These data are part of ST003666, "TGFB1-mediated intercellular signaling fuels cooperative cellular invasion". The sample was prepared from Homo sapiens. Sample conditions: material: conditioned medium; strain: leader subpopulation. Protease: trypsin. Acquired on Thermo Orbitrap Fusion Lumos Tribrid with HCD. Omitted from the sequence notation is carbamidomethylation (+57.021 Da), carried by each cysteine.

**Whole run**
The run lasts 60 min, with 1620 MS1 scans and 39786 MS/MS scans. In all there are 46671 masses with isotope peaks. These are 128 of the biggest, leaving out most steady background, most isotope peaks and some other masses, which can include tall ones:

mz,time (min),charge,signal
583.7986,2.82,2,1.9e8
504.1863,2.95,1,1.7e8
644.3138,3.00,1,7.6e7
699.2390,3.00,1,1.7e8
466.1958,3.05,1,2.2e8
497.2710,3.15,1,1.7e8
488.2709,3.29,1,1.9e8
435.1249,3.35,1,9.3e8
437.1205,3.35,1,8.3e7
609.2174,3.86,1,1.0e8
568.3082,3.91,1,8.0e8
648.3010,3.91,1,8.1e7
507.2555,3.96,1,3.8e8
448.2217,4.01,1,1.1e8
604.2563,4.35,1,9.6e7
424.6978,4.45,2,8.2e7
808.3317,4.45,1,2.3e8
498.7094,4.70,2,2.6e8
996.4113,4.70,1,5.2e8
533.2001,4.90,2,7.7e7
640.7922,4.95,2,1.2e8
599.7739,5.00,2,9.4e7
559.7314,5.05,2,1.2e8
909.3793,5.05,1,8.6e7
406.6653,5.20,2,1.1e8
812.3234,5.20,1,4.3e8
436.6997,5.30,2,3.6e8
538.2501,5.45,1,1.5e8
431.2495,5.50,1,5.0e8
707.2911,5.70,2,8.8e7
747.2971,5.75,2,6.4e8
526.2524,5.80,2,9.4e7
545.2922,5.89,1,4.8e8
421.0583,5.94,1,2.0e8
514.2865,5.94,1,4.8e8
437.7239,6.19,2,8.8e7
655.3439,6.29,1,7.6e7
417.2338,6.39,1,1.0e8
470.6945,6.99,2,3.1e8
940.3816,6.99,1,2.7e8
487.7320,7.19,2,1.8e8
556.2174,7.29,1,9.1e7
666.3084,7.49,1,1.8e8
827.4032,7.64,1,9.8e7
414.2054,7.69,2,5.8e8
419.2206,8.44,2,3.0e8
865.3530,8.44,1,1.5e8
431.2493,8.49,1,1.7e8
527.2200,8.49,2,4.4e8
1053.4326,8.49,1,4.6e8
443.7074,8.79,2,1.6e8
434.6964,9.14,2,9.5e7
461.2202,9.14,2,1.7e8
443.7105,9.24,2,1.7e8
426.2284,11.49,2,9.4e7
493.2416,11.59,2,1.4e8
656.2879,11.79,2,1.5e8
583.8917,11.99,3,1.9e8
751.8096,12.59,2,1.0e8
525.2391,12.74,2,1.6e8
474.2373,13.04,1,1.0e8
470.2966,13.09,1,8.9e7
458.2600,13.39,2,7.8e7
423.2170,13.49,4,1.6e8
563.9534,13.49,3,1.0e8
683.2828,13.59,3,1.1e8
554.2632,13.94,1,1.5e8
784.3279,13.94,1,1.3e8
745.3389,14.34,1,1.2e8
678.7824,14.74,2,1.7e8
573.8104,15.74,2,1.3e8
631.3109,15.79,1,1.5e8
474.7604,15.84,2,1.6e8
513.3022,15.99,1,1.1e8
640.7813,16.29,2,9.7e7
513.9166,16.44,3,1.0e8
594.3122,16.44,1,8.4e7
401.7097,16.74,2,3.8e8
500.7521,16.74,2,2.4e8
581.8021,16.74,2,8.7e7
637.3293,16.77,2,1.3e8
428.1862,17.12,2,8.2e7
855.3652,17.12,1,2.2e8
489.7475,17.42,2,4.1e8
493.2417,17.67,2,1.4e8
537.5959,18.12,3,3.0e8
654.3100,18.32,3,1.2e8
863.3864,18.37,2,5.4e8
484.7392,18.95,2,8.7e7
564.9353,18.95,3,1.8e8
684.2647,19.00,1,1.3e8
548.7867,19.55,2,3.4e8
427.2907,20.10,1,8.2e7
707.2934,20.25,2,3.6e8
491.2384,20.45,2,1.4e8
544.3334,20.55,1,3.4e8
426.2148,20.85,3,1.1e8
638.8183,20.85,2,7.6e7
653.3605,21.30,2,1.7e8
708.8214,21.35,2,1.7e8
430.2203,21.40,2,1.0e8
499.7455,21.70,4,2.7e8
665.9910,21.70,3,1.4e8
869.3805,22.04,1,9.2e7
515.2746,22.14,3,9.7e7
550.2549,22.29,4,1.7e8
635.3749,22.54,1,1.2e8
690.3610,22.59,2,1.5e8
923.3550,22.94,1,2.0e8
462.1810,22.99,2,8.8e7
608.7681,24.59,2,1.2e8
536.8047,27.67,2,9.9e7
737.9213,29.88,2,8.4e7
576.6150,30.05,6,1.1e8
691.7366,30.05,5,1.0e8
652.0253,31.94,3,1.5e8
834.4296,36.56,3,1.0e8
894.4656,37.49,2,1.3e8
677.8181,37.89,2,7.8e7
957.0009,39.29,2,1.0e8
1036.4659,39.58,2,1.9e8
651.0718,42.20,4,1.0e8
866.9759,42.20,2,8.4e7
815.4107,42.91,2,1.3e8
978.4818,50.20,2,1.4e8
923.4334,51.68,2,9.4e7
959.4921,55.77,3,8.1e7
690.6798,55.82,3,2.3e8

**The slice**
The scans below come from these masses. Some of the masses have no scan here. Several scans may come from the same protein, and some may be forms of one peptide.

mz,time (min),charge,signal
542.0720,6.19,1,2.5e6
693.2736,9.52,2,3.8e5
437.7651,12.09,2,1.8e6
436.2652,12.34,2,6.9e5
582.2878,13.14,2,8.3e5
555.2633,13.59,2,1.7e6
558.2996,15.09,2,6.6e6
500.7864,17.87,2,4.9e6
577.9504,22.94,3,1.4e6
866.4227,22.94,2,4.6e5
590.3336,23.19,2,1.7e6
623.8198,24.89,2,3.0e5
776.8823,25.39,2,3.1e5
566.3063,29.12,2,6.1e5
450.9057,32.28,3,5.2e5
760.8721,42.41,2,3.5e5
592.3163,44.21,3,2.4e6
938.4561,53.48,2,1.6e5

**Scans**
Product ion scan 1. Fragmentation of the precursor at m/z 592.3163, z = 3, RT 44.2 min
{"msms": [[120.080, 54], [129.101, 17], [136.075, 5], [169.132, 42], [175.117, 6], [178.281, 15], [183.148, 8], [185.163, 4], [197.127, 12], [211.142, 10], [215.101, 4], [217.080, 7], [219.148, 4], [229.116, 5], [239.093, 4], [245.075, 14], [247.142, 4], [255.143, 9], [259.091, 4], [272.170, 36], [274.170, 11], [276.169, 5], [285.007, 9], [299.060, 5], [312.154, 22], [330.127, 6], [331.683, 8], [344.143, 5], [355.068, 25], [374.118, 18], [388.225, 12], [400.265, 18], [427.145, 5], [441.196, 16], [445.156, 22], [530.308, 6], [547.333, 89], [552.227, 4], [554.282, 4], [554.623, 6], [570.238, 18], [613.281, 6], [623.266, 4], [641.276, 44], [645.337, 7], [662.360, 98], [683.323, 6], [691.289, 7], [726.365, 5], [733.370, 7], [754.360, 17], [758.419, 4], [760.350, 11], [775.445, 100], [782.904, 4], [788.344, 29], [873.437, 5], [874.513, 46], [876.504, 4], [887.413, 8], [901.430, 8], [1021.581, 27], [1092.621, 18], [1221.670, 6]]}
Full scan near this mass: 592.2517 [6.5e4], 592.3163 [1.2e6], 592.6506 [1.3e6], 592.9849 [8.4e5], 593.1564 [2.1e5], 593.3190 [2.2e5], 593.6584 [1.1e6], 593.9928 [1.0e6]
Peak labels:
* 775.445 = y6
* 662.360 = y5
* 547.333 = y4
* 120.080 = imm(F)
* 874.513 = y7
* 641.276 = internal PVDEEA
* 169.132 = internal PV-CO
* 272.170 = y2
* 1021.581 = y8
* 445.156 = internal DEEA
* 312.154 = internal PVD
* 1092.621 = y9
* 400.265 = y3
* 570.238 = internal PVDEE
* 374.118 = internal DEE
* 754.360 = b7
* 441.196 = internal PVDE
* 245.075 = internal DE
* 197.127 = internal PV
* 388.225 = y6(2+)
* 274.170 = y4(2+)
* 211.142 = b2
* 255.143 = y2-NH3
* 331.683 = y5(2+)
* 183.148 = a2
* 901.430 = b8
* 645.337 = y5-NH3
* 217.080 = internal DE-CO
* 733.370 = y12(2+)
* 175.117 = y1
* 554.623 = y14(3+)
* 683.323 = b6
* 1221.670 = y10
* 330.127 = internal EEA
* 530.308 = y4-NH3
* 276.169 = internal FK
* 873.437 = a8
* 229.116 = internal ID
* 344.143 = internal VDE
* 726.365 = a7
* 215.101 = internal VD
* 758.419 = y6-NH3
* 782.904 = y13(2+)
* 554.282 = b5
* 219.148 = internal FV-CO
* 259.091 = internal EE
* 247.142 = internal FV
Interpretation: IPVDEEAFVIDFKPR
Reliability: 0.99
Could also be: none in contention
Protein: Peptidyl-glycine alpha-amidating monooxygenase (PAM, P19021)

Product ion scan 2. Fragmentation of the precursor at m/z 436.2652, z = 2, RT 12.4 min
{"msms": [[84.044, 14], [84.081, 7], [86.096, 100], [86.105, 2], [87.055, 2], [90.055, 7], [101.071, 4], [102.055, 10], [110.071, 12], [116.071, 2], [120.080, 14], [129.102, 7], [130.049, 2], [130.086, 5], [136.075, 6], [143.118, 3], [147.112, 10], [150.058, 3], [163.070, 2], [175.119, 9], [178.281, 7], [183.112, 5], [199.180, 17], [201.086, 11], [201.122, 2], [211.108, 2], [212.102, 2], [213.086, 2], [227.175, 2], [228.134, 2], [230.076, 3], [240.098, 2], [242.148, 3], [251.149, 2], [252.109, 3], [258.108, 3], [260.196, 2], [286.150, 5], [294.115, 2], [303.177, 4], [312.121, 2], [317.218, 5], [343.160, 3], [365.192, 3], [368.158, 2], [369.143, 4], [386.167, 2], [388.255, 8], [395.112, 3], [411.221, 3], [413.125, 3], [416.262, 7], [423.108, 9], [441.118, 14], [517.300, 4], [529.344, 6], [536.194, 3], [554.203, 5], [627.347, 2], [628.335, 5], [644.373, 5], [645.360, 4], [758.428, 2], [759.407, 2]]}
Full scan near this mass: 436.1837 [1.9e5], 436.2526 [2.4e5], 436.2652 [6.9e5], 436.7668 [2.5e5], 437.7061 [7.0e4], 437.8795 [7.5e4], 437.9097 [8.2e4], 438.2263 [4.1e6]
Peak labels:
* 86.096 = imm(L/I)
* 199.180 = a2
* 84.044 = imm(E-H2O)
* 201.086 = internal EA
* 102.055 = imm(E)
* 147.112 = y1
* 388.255 = y4
* 129.102 = y1-H2O
* 84.081 = imm(K-NH3)
* 317.218 = y3
* 130.086 = y1-NH3
* 628.335 = y6-NH3
* 645.360 = y6
* 101.071 = imm(Q)
* 517.300 = y5
* 258.108 = internal QE
* 242.148 = internal LQ
* 758.428 = y7
* 386.167 = internal QEAG
* 260.196 = y2
* 240.098 = internal QE-H2O
* 627.347 = y6-H2O
* 227.175 = b2
Interpretation: LLQEAGIK
Reliability: 0.99
Could also be: none in contention
Protein: Bifunctional phosphoribosylaminoimidazole carboxylase/phosphoribosylaminoimidazole succinocarboxamide synthetase (PAICS, P22234)

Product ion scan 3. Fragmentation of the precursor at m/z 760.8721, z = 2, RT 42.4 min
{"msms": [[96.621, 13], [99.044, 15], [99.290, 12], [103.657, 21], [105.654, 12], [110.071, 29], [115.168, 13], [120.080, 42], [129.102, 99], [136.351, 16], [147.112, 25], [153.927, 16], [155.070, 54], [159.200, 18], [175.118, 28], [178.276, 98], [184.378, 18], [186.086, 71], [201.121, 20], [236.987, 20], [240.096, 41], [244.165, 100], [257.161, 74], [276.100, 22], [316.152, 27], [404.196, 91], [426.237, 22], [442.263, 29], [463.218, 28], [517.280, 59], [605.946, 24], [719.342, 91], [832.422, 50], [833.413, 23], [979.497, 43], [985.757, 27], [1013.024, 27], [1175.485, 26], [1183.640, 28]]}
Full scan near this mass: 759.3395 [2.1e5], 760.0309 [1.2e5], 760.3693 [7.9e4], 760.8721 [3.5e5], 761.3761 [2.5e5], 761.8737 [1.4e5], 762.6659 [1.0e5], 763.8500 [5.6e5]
Peak labels:
* 244.165 = y2
* 129.102 = y1-H2O
* 404.196 = y3
* 719.342 = y6
* 186.086 = b3
* 517.280 = y4
* 832.422 = y7
* 979.497 = y8
* 120.080 = imm(F)
* 463.218 = internal FISD
* 316.152 = internal ISD
* 147.112 = y1
Interpretation: AGGVEQFISDICPK
Reliability: 0.99
Could also be: none in contention
Protein: CD9 antigen (CD9, P21926)

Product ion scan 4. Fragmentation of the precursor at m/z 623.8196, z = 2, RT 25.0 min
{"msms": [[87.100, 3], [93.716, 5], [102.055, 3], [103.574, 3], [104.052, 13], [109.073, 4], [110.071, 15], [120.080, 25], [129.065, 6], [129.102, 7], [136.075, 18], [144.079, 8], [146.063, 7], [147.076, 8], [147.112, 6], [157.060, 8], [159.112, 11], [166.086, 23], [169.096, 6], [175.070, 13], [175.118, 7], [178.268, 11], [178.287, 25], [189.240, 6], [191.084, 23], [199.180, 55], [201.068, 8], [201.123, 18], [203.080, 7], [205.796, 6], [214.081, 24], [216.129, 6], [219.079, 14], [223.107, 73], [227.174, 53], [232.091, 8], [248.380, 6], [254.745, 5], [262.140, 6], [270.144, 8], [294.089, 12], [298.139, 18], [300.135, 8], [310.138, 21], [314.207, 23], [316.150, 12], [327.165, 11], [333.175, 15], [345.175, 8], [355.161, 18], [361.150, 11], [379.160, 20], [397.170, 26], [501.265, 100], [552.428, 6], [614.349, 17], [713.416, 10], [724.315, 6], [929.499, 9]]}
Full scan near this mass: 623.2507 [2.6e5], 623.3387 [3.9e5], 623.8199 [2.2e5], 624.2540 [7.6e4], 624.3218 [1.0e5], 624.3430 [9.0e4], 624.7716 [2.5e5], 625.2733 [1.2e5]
Peak labels:
* 501.265 = y5
* 191.084 = a2
* 314.207 = internal TVI
* 355.161 = internal PAGE
* 614.349 = y6
* 333.175 = y3
* 219.079 = b2
* 104.052 = imm(M)
* 316.150 = y3-NH3
* 713.416 = y7
* 201.068 = b2-H2O
* 300.135 = b3-H2O
* 129.102 = y1-H2O
* 147.112 = y1
* 102.055 = imm(E)
Interpretation: MSVDTVIPAGEK
Reliability: 0.99
Could also be: none in contention
Protein: Peptidyl-glycine alpha-amidating monooxygenase (PAM, P19021)

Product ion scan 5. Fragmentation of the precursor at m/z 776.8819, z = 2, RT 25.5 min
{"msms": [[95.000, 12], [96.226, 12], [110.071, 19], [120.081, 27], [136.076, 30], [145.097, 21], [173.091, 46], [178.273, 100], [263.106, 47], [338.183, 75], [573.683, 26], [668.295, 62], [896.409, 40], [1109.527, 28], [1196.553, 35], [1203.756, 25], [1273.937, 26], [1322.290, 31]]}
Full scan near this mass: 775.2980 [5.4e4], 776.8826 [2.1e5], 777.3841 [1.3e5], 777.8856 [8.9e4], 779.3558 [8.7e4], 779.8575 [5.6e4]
Peak labels:
* 338.183 = y2
* 668.295 = y6
* 173.091 = b2
* 896.409 = y8
* 1196.553 = y12
* 136.076 = imm(Y)
* 1109.527 = y11
* 145.097 = a2
Interpretation: TALASGGVLDASGDYR
Reliability: 0.90
Could also be: none in contention
Protein: Beta-1,4-glucuronyltransferase 1 (B4GAT1, O43505)

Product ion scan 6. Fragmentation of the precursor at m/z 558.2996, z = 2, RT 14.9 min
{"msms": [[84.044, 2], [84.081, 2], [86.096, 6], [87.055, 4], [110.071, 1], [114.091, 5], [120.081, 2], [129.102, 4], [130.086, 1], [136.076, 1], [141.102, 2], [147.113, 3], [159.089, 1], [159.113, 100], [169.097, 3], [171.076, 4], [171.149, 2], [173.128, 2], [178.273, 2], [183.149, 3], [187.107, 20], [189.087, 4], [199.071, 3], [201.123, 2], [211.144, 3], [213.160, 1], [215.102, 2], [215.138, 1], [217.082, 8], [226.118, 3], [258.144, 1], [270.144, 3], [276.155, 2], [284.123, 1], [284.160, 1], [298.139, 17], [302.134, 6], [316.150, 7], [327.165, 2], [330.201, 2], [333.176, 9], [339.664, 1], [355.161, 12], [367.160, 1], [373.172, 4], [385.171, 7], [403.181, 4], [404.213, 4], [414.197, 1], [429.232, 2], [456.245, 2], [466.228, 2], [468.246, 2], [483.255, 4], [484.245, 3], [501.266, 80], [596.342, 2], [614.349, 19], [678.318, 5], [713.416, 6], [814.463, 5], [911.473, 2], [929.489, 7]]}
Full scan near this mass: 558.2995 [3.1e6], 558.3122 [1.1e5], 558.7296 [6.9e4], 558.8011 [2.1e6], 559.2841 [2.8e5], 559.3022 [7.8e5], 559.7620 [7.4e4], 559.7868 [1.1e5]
Relative to scan 4, the neutral mass is about 131.04 Da lighter. The peaks in common include that scan's y1, y3, y5, y6 and y7.
Peak labels:
* 159.113 = a2
* 501.266 = y5
* 187.107 = b2
* 614.349 = y6
* 355.161 = internal PAGE
* 333.176 = y3
* 217.082 = internal DT
* 929.489 = y9
* 316.150 = y3-NH3
* 385.171 = b4-H2O
* 302.134 = b3
* 86.096 = imm(L/I)
* 713.416 = y7
* 814.463 = y8
* 404.213 = y4
* 483.255 = y5-H2O
* 403.181 = b4
* 129.102 = y1-H2O
* 189.087 = internal DT-CO
* 147.113 = y1
* 226.118 = internal PAG
* 169.097 = b2-H2O
* 183.149 = internal IP-CO
* 211.144 = internal IP
* 199.071 = internal DT-H2O
* 596.342 = y6-H2O
* 173.128 = internal TV-CO
* 911.473 = y9-H2O
* 456.245 = y9-H2O(2+)
* 201.123 = internal TV
* 84.044 = imm(E-H2O)
* 276.155 = y2
* 429.232 = internal DTVI
* 215.102 = internal VD
* 84.081 = imm(K-NH3)
* 258.144 = y2-H2O
* 130.086 = y1-NH3
* 284.123 = b3-H2O
* 213.160 = internal VI
Interpretation: SVDTVIPAGEK
Reliability: 0.99
Could also be: none in contention
Protein: Peptidyl-glycine alpha-amidating monooxygenase (PAM, P19021)

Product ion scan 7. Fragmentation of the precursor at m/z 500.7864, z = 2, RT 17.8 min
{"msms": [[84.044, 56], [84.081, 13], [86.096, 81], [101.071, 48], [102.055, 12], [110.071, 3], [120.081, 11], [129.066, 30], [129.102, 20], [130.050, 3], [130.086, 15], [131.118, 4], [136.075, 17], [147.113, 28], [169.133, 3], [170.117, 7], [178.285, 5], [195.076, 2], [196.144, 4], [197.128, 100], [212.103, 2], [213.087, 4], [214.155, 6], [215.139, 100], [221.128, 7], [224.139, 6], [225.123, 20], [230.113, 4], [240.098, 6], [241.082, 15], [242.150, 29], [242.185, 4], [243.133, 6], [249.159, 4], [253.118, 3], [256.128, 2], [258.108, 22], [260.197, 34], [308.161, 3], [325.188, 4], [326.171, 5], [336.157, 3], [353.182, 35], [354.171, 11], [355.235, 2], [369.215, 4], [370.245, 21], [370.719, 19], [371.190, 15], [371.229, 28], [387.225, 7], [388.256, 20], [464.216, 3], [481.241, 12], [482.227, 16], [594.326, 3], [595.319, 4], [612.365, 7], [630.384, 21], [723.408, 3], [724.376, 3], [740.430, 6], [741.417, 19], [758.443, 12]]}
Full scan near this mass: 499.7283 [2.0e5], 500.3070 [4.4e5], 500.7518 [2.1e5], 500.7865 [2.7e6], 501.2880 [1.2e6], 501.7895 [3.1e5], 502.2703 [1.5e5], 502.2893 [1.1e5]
Peak labels:
* 215.139 = a2
* 86.096 = imm(L/I)
* 84.044 = imm(E-H2O)
* 101.071 = imm(Q)
* 353.182 = b3-H2O
* 260.197 = y2
* 242.150 = internal LQ
* 147.113 = y1
* 371.229 = y3-NH3
* 258.108 = internal QE
* 630.384 = y5
* 370.245 = y3-H2O
* 225.123 = b2-H2O
* 129.102 = y1-H2O
* 388.256 = y3
* 370.719 = y6-H2O(2+)
* 741.417 = y6-NH3
* 482.227 = b4-H2O
* 371.190 = b3
* 130.086 = y1-NH3
* 84.081 = imm(K-NH3)
* 102.055 = a1
* 758.443 = y6
* 354.171 = b3-NH3
* 612.365 = y5-H2O
* 214.155 = internal LQ-CO
* 243.133 = b2
* 240.098 = internal QE-H2O
* 740.430 = y6-H2O
* 242.185 = y2-H2O
* 230.113 = internal QE-CO
* 355.235 = internal IQL
Interpretation: ELQEIQLK
Reliability: 0.50
Could also be: EIQEIQLK, 0.50
Mass alone cannot separate the I and L versions.
Protein: Isoform 2 of Tropomyosin alpha-3 chain (TPM3, P06753-2) (or a close relative)

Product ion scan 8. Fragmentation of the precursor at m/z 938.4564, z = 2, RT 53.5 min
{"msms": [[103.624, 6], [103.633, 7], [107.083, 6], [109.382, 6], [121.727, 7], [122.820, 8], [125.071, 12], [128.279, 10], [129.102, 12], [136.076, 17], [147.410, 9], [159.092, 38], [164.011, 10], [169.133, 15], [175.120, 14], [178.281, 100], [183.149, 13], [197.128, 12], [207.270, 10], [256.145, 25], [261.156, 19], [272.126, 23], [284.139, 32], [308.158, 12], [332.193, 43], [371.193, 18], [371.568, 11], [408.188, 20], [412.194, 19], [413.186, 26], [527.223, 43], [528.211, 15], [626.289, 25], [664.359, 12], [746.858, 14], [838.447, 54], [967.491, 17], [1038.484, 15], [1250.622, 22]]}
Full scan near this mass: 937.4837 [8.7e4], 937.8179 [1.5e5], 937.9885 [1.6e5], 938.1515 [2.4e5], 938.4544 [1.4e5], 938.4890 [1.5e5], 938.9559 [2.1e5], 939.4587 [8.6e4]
Peak labels:
* 838.447 = y8
* 332.193 = y4
* 527.223 = internal PWQD
* 159.092 = imm(W)
* 626.289 = b5
* 1250.622 = y11
* 261.156 = y3
* 136.076 = imm(Y)
* 967.491 = y9
* 528.211 = internal DPWE
* 169.133 = a2
* 197.128 = b2
* 129.102 = y1-H2O
Interpretation: VPWQDPWEPFYVAGGK
Reliability: 0.90
Could also be: none in contention
Protein: Beta-1,4-glucuronyltransferase 1 (B4GAT1, O43505)

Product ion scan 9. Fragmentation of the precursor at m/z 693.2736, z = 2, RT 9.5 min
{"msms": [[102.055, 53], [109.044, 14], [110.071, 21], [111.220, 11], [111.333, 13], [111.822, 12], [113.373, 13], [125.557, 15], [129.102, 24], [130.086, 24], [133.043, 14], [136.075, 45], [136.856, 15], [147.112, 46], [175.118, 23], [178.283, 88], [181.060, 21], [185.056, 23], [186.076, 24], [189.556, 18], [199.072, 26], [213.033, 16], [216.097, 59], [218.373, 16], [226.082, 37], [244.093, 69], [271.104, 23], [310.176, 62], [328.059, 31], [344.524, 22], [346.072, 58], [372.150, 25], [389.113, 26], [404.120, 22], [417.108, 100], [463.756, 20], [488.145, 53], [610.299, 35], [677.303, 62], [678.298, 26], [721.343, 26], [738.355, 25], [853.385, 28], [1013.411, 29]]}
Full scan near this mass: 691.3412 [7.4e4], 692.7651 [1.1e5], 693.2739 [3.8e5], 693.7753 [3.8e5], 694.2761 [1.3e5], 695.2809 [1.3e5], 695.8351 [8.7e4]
Peak labels:
* 244.093 = b2
* 310.176 = y2
* 216.097 = a2
* 102.055 = imm(E)
* 147.112 = y1
* 136.075 = imm(Y)
* 226.082 = b2-H2O
* 610.299 = y4
* 1013.411 = y7
* 853.385 = y6
* 738.355 = y5
* 130.086 = y1-NH3
* 129.102 = y1-H2O
* 404.120 = internal CDQ
* 133.043 = imm(C(cam))
Interpretation: NEECDQNWYK
Reliability: 0.99
Could also be: none in contention
Protein: Growth factor receptor-bound protein 2 (GRB2, P62993)

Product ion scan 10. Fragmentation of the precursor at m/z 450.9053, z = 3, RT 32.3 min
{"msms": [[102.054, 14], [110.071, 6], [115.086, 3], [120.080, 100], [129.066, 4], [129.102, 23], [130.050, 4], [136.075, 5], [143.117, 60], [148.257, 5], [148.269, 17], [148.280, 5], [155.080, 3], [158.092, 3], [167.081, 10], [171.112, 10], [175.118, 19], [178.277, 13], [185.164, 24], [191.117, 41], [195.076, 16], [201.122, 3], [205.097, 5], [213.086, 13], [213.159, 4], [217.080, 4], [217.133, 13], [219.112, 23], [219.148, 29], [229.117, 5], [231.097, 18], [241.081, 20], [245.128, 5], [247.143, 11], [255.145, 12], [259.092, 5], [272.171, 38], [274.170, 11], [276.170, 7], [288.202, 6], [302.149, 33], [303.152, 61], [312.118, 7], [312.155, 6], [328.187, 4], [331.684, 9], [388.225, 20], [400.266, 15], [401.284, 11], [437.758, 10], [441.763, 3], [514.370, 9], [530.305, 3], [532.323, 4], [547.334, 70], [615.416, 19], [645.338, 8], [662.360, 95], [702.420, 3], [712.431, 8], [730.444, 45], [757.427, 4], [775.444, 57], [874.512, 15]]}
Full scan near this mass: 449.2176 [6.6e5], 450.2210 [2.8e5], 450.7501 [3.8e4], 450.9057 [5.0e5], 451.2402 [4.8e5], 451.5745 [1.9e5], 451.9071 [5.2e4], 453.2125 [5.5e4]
Relative to scan 1, the neutral mass is about 424.23 Da lighter. Shared peaks include scan 1's y3, y4, y4(2+), y5, y5(2+), y6, y6(2+) and y7. Shifted by that mass: that scan's b6 to 259.092 (b2 here).
Peak labels:
* 120.080 = imm(F)
* 662.360 = y5
* 547.334 = y4
* 775.444 = y6
* 191.117 = internal AF-CO
* 272.171 = y2
* 219.148 = internal FV-CO
* 185.164 = internal VI-CO
* 219.112 = internal AF
* 241.081 = b2-H2O
* 388.225 = y6(2+)
* 175.118 = y1
* 231.097 = a2
* 874.512 = y7
* 400.266 = y3
* 102.054 = a1
* 255.145 = y2-NH3
* 274.170 = y4(2+)
* 247.143 = internal FV
* 437.758 = y7(2+)
* 331.684 = y5(2+)
* 645.338 = y5-NH3
* 276.170 = internal FK
* 312.118 = b3-H2O
* 229.117 = internal ID
* 259.092 = b2
* 213.159 = internal VI
* 328.187 = internal VID
* 757.427 = y6-H2O
* 201.122 = internal ID-CO
* 530.305 = y4-NH3
* 158.092 = y1-NH3
Interpretation: EEAFVIDFKPR
Reliability: 0.99
Could also be: none in contention
Protein: Peptidyl-glycine alpha-amidating monooxygenase (PAM, P19021)

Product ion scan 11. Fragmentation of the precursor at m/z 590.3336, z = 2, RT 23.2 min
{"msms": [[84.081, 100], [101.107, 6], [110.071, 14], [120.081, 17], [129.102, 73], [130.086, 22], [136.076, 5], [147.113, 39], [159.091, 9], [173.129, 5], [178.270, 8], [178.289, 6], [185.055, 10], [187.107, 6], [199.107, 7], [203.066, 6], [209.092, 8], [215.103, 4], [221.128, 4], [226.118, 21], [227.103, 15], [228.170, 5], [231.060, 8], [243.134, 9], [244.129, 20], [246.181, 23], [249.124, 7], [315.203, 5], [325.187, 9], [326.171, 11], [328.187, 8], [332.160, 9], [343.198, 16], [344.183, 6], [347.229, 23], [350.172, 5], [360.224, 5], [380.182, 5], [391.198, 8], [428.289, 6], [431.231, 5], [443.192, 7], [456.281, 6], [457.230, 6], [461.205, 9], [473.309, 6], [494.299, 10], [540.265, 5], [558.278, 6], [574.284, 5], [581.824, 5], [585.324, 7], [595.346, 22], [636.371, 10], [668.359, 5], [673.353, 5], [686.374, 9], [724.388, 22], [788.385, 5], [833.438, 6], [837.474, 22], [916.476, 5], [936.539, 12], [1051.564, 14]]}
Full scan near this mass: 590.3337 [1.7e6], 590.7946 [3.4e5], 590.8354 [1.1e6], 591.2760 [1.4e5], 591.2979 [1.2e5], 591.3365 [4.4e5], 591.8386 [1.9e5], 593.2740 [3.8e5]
Peak labels:
* 84.081 = imm(K-NH3)
* 129.102 = y1-H2O
* 147.113 = y1
* 246.181 = y2
* 347.229 = y3
* 130.086 = y1-NH3
* 724.388 = y6
* 595.346 = y5
* 837.474 = y7
* 226.118 = b2-H2O
* 244.129 = b2
* 120.081 = imm(F)
* 343.198 = b3
* 227.103 = b2-NH3
* 1051.564 = y9
* 936.539 = y8
* 326.171 = b3-NH3
* 494.299 = y4
* 325.187 = b3-H2O
* 332.160 = internal TFT-H2O
* 243.134 = internal LE
* 686.374 = b6
* 328.187 = internal DVL
* 249.124 = internal TF
* 585.324 = b5
* 428.289 = a4
* 833.438 = b7
* 457.230 = internal DVLE
* 187.107 = internal DV-CO
* 456.281 = b4
* 101.107 = a1
* 344.183 = internal LET
* 668.359 = b6-H2O
* 315.203 = a3
* 916.476 = b8-H2O
* 350.172 = internal TFT
* 581.824 = precursor-NH3(2+)
* 228.170 = y2-H2O
* 221.128 = internal TF-CO
* 215.103 = internal DV
Interpretation: KDVLETFTVK
Reliability: 0.99
Could also be: none in contention
Protein: CD9 antigen (CD9, P21926)

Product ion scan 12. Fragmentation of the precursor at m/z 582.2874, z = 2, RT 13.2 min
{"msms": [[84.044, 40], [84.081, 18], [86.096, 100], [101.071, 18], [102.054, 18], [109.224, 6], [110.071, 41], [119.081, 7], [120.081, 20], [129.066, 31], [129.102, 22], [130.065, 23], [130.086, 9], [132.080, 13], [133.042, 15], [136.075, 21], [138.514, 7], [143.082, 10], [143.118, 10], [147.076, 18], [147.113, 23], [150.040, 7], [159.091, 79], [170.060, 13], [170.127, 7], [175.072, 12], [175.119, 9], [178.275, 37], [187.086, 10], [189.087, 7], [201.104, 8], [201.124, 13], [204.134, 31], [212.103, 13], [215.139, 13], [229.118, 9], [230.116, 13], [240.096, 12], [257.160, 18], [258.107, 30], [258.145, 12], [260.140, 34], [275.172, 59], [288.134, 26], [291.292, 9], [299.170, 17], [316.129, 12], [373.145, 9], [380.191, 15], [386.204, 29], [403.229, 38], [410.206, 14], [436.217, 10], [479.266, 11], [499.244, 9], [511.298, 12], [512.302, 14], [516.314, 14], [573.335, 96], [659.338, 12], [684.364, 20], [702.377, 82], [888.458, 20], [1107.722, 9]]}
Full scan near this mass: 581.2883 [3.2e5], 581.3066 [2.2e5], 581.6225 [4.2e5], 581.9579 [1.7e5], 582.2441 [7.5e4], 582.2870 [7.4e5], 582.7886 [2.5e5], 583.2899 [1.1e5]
Peak labels:
* 86.096 = imm(L/I)
* 573.335 = y6
* 702.377 = y7
* 159.091 = imm(W)
* 275.172 = y3
* 84.044 = imm(E-H2O)
* 403.229 = y4
* 260.140 = internal TW-CO
* 129.066 = internal AG
* 204.134 = y2
* 258.107 = b3-H2O
* 386.204 = y4-NH3
* 288.134 = internal TW
* 147.113 = y1
* 129.102 = y1-H2O
* 684.364 = y7-H2O
* 888.458 = y8
* 101.071 = imm(Q)
* 102.054 = imm(E)
* 147.076 = a2
* 257.160 = y3-H2O
* 84.081 = imm(K-NH3)
* 299.170 = internal GIQ
* 516.314 = y5
* 175.072 = b2
* 258.145 = y3-NH3
* 316.129 = internal WE
* 436.217 = y8-NH3(2+)
* 130.086 = y1-NH3
* 189.087 = internal ST
Interpretation: SSTWEGIQAGK
Reliability: 0.99
Could also be: none in contention
Protein: Transaldolase (TALDO1, P37837)

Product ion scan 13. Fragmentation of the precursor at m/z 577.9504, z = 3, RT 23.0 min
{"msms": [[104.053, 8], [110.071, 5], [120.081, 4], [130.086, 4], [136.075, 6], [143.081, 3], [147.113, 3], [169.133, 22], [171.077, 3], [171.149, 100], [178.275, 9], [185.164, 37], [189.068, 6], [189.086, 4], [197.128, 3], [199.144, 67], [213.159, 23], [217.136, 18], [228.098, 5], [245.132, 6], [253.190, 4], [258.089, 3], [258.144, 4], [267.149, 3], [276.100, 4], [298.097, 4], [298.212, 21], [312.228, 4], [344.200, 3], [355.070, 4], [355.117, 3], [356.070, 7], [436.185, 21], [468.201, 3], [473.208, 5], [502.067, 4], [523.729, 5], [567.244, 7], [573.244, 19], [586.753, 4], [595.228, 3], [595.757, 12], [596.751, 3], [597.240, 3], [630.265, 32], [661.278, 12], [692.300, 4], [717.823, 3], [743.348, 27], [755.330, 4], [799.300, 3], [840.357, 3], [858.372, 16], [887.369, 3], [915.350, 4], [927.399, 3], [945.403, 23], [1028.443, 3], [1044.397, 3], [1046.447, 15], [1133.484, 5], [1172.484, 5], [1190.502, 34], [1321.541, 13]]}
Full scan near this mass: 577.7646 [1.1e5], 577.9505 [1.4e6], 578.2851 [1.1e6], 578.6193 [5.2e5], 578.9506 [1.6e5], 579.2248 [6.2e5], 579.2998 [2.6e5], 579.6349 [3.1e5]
Peak labels:
* 171.149 = a2
* 199.144 = b2
* 185.164 = internal VL-CO
* 1190.502 = y11
* 630.265 = y5
* 743.348 = y6
* 945.403 = y8
* 213.159 = internal VL
* 298.212 = b3
* 436.185 = y3
* 573.244 = y4
* 217.136 = internal LM-CO
* 858.372 = y7
* 1046.447 = y9
* 1321.541 = y12
* 661.278 = y12(2+)
* 595.757 = y11(2+)
* 104.053 = imm(M)
* 567.244 = y10(2+)
* 245.132 = internal LM
* 189.068 = internal MG
* 1133.484 = y10
* 110.071 = imm(H)
* 523.729 = y9(2+)
* 473.208 = y8(2+)
* 1172.484 = y11-H2O
* 298.097 = internal HC
* 312.228 = internal VVL
* 276.100 = internal MGS
* 258.144 = y2-H2O
* 586.753 = y11-H2O(2+)
* 130.086 = y1-NH3
* 189.086 = internal ST
* 147.113 = y1
* 171.077 = internal ST-H2O
* 258.089 = internal MGS-H2O
* 1028.443 = y9-H2O
* 717.823 = y13(2+)
* 468.201 = internal LGHC
* 840.357 = y7-H2O
* 344.200 = internal VLM
* 927.399 = y8-H2O
* 355.117 = internal GHC
Interpretation: VVVLMGSTSDLGHCEK
Reliability: 0.99
Could also be: none in contention
Protein: Bifunctional phosphoribosylaminoimidazole carboxylase/phosphoribosylaminoimidazole succinocarboxamide synthetase (PAICS, P22234)

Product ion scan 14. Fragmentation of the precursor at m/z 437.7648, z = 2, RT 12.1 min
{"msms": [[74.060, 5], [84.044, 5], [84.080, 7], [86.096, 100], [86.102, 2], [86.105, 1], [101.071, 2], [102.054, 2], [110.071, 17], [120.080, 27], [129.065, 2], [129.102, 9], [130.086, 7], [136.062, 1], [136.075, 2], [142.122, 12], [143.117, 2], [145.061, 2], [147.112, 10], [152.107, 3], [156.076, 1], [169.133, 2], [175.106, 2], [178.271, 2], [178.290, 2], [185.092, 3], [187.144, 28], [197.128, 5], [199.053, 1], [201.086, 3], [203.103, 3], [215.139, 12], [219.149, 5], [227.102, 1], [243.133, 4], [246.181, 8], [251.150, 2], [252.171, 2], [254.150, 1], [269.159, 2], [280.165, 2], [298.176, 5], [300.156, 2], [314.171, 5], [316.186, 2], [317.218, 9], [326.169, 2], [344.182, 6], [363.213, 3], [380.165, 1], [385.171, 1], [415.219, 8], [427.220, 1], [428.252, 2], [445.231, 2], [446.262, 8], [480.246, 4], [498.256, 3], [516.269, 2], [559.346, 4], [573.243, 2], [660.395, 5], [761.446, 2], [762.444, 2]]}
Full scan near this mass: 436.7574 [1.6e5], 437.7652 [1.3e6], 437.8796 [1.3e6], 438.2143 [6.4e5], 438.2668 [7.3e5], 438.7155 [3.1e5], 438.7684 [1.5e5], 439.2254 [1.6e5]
Peak labels:
* 86.096 = imm(L/I)
* 187.144 = a2
* 215.139 = b2
* 147.112 = y1
* 317.218 = y3
* 129.102 = y1-H2O
* 415.219 = internal TIEA
* 446.262 = y4
* 246.181 = y2
* 84.080 = imm(K-NH3)
* 130.086 = y1-NH3
* 344.182 = internal TIE
* 74.060 = imm(T)
* 660.395 = y6
* 314.171 = internal IEA
* 197.128 = b2-H2O
* 298.176 = b3-H2O
* 84.044 = imm(E-H2O)
* 559.346 = y5
* 243.133 = internal IE
* 201.086 = internal EA
* 185.092 = internal TT-H2O
* 203.103 = internal TT
* 428.252 = y4-H2O
* 102.054 = imm(E)
* 326.169 = internal TIE-H2O
* 445.231 = internal TTIE
* 761.446 = y7
* 300.156 = internal EAV
* 175.106 = internal TT-CO
* 316.186 = b3
Interpretation: ITTIEAVK
Reliability: 0.99
Could also be: none in contention
Protein: Isoform 2 of Tropomyosin alpha-3 chain (TPM3, P06753-2) (or a close relative)

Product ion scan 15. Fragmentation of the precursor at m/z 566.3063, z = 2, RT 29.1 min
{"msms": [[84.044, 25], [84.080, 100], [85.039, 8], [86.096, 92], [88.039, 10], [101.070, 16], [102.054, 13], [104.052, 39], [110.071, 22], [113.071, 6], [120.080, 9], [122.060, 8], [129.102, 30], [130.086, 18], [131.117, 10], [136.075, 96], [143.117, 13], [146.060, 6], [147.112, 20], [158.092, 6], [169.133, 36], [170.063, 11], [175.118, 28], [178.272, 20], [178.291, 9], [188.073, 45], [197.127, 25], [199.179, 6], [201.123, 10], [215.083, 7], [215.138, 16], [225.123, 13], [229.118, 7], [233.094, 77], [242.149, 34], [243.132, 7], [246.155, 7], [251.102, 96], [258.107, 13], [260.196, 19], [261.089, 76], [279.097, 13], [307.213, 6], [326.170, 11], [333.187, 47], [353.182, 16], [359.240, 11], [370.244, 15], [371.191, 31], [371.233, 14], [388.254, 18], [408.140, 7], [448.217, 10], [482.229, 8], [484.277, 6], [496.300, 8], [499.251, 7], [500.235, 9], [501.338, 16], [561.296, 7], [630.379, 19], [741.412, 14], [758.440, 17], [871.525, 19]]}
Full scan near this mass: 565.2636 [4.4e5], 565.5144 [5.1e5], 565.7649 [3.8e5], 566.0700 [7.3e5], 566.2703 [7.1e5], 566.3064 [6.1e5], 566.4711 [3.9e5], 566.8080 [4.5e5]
Peak labels:
* 84.080 = imm(K-NH3)
* 86.096 = imm(L/I)
* 233.094 = a2
* 261.089 = b2
* 104.052 = imm(M)
* 371.191 = internal ELQ
* 129.102 = y1-H2O
* 84.044 = imm(E-H2O)
* 147.112 = y1
* 871.525 = y7
* 260.196 = y2
* 630.379 = y5
* 388.254 = y3
* 130.086 = y1-NH3
* 758.440 = y6
* 353.182 = internal ELQ-H2O
* 101.070 = imm(Q)
* 501.338 = y4
* 370.244 = y3-H2O
* 741.412 = y6-NH3
* 102.054 = imm(E)
* 500.235 = internal ELQE
* 499.251 = internal QEIQ
* 484.277 = internal LQEI
Interpretation: MELQEIQLK
Reliability: 0.60
Could also be: MEIQEIQLK, 0.35
Mass alone cannot separate the I and L versions.
Protein: Isoform 2 of Tropomyosin alpha-3 chain (TPM3, P06753-2) (or a close relative)

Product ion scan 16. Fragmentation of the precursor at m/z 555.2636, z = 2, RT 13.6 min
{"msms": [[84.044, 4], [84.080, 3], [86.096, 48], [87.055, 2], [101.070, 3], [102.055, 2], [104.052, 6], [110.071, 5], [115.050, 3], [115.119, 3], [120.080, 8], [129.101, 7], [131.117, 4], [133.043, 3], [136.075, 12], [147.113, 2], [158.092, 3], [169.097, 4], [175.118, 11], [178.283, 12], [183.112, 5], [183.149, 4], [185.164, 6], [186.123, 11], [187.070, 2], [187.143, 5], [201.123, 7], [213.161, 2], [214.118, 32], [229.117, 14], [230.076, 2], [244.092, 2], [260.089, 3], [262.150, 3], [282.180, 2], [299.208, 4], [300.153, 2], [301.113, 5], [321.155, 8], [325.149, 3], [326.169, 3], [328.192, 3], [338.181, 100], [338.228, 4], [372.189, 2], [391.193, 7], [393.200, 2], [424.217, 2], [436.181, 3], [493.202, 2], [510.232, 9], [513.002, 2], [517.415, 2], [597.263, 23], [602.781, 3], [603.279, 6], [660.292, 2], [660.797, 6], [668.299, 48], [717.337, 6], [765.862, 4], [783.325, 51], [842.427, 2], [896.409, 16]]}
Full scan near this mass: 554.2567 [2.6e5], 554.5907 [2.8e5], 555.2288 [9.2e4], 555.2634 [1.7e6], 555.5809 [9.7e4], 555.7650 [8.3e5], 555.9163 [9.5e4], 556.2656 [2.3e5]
Relative to scan 5, the neutral mass is about 443.24 Da lighter. Shared peaks include scan 5's y2, y6 and y8.
Peak labels:
* 338.181 = y2
* 783.325 = y7
* 86.096 = imm(L/I)
* 668.299 = y6
* 214.118 = b3
* 597.263 = y5
* 896.409 = y8
* 229.117 = internal LD
* 136.075 = imm(Y)
* 175.118 = y1
* 186.123 = a3
* 510.232 = y4
* 321.155 = y2-NH3
* 201.123 = internal LD-CO
* 185.164 = internal VL-CO
* 158.092 = y1-NH3
* 260.089 = internal SGD
* 115.050 = b2
* 436.181 = y3-NH3
* 87.055 = a2
* 213.161 = internal VL
* 424.217 = b5-H2O
* 187.070 = internal DA
* 493.202 = y4-NH3
* 300.153 = internal LDA
Interpretation: GGVLDASGDYR
Reliability: 0.99
Could also be: none in contention
Protein: Beta-1,4-glucuronyltransferase 1 (B4GAT1, O43505)

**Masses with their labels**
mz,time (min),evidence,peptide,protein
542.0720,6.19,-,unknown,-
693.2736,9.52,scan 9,NEECDQNWYK,GRB2
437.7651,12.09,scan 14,ITTIEAVK,TPM3 (or a close relative)
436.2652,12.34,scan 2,LLQEAGIK,PAICS
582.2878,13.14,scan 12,SSTWEGIQAGK,TALDO1
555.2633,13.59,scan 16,GGVLDASGDYR,B4GAT1
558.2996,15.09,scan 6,SVDTVIPAGEK,PAM
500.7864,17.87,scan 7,ELQEIQLK (I or L uncertain),TPM3 (or a close relative)
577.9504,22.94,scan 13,VVVLMGSTSDLGHCEK,PAICS
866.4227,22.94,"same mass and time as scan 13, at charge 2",VVVLMGSTSDLGHCEK,PAICS
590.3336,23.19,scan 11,KDVLETFTVK,CD9
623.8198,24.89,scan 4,MSVDTVIPAGEK,PAM
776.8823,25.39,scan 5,TALASGGVLDASGDYR,B4GAT1
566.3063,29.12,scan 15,MELQEIQLK (I or L uncertain),TPM3 (or a close relative)
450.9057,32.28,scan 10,EEAFVIDFKPR,PAM
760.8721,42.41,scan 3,AGGVEQFISDICPK,CD9
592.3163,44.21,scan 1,IPVDEEAFVIDFKPR,PAM
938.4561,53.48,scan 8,VPWQDPWEPFYVAGGK,B4GAT1

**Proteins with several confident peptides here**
- Scans 1, 4, 6 and 10: 4 peptides of Peptidyl-glycine alpha-amidating monooxygenase (PAM, P19021). These scans cover residues 81-95 and 203-214 of its 973 residues.
- Scans 2 and 13: 2 peptides of Bifunctional phosphoribosylaminoimidazole carboxylase/phosphoribosylaminoimidazole succinocarboxamide synthetase (PAICS, P22234). These scans cover residues 67-74 and 268-283 of its 425 residues.
- Scans 3 and 11: 2 peptides of CD9 antigen (CD9, P21926). These scans cover residues 156-179 of its 228 residues.
- Scans 5, 8 and 16: 3 peptides of Beta-1,4-glucuronyltransferase 1 (B4GAT1, O43505). These scans cover residues 65-80 and 319-334 of its 415 residues.
- Scans 7, 14 and 15: 3 peptides of Isoform 2 of Tropomyosin alpha-3 chain (TPM3, P06753-2). These scans cover residues 4-11 and 105-113 of its 248 residues. Each could also come from a close relative.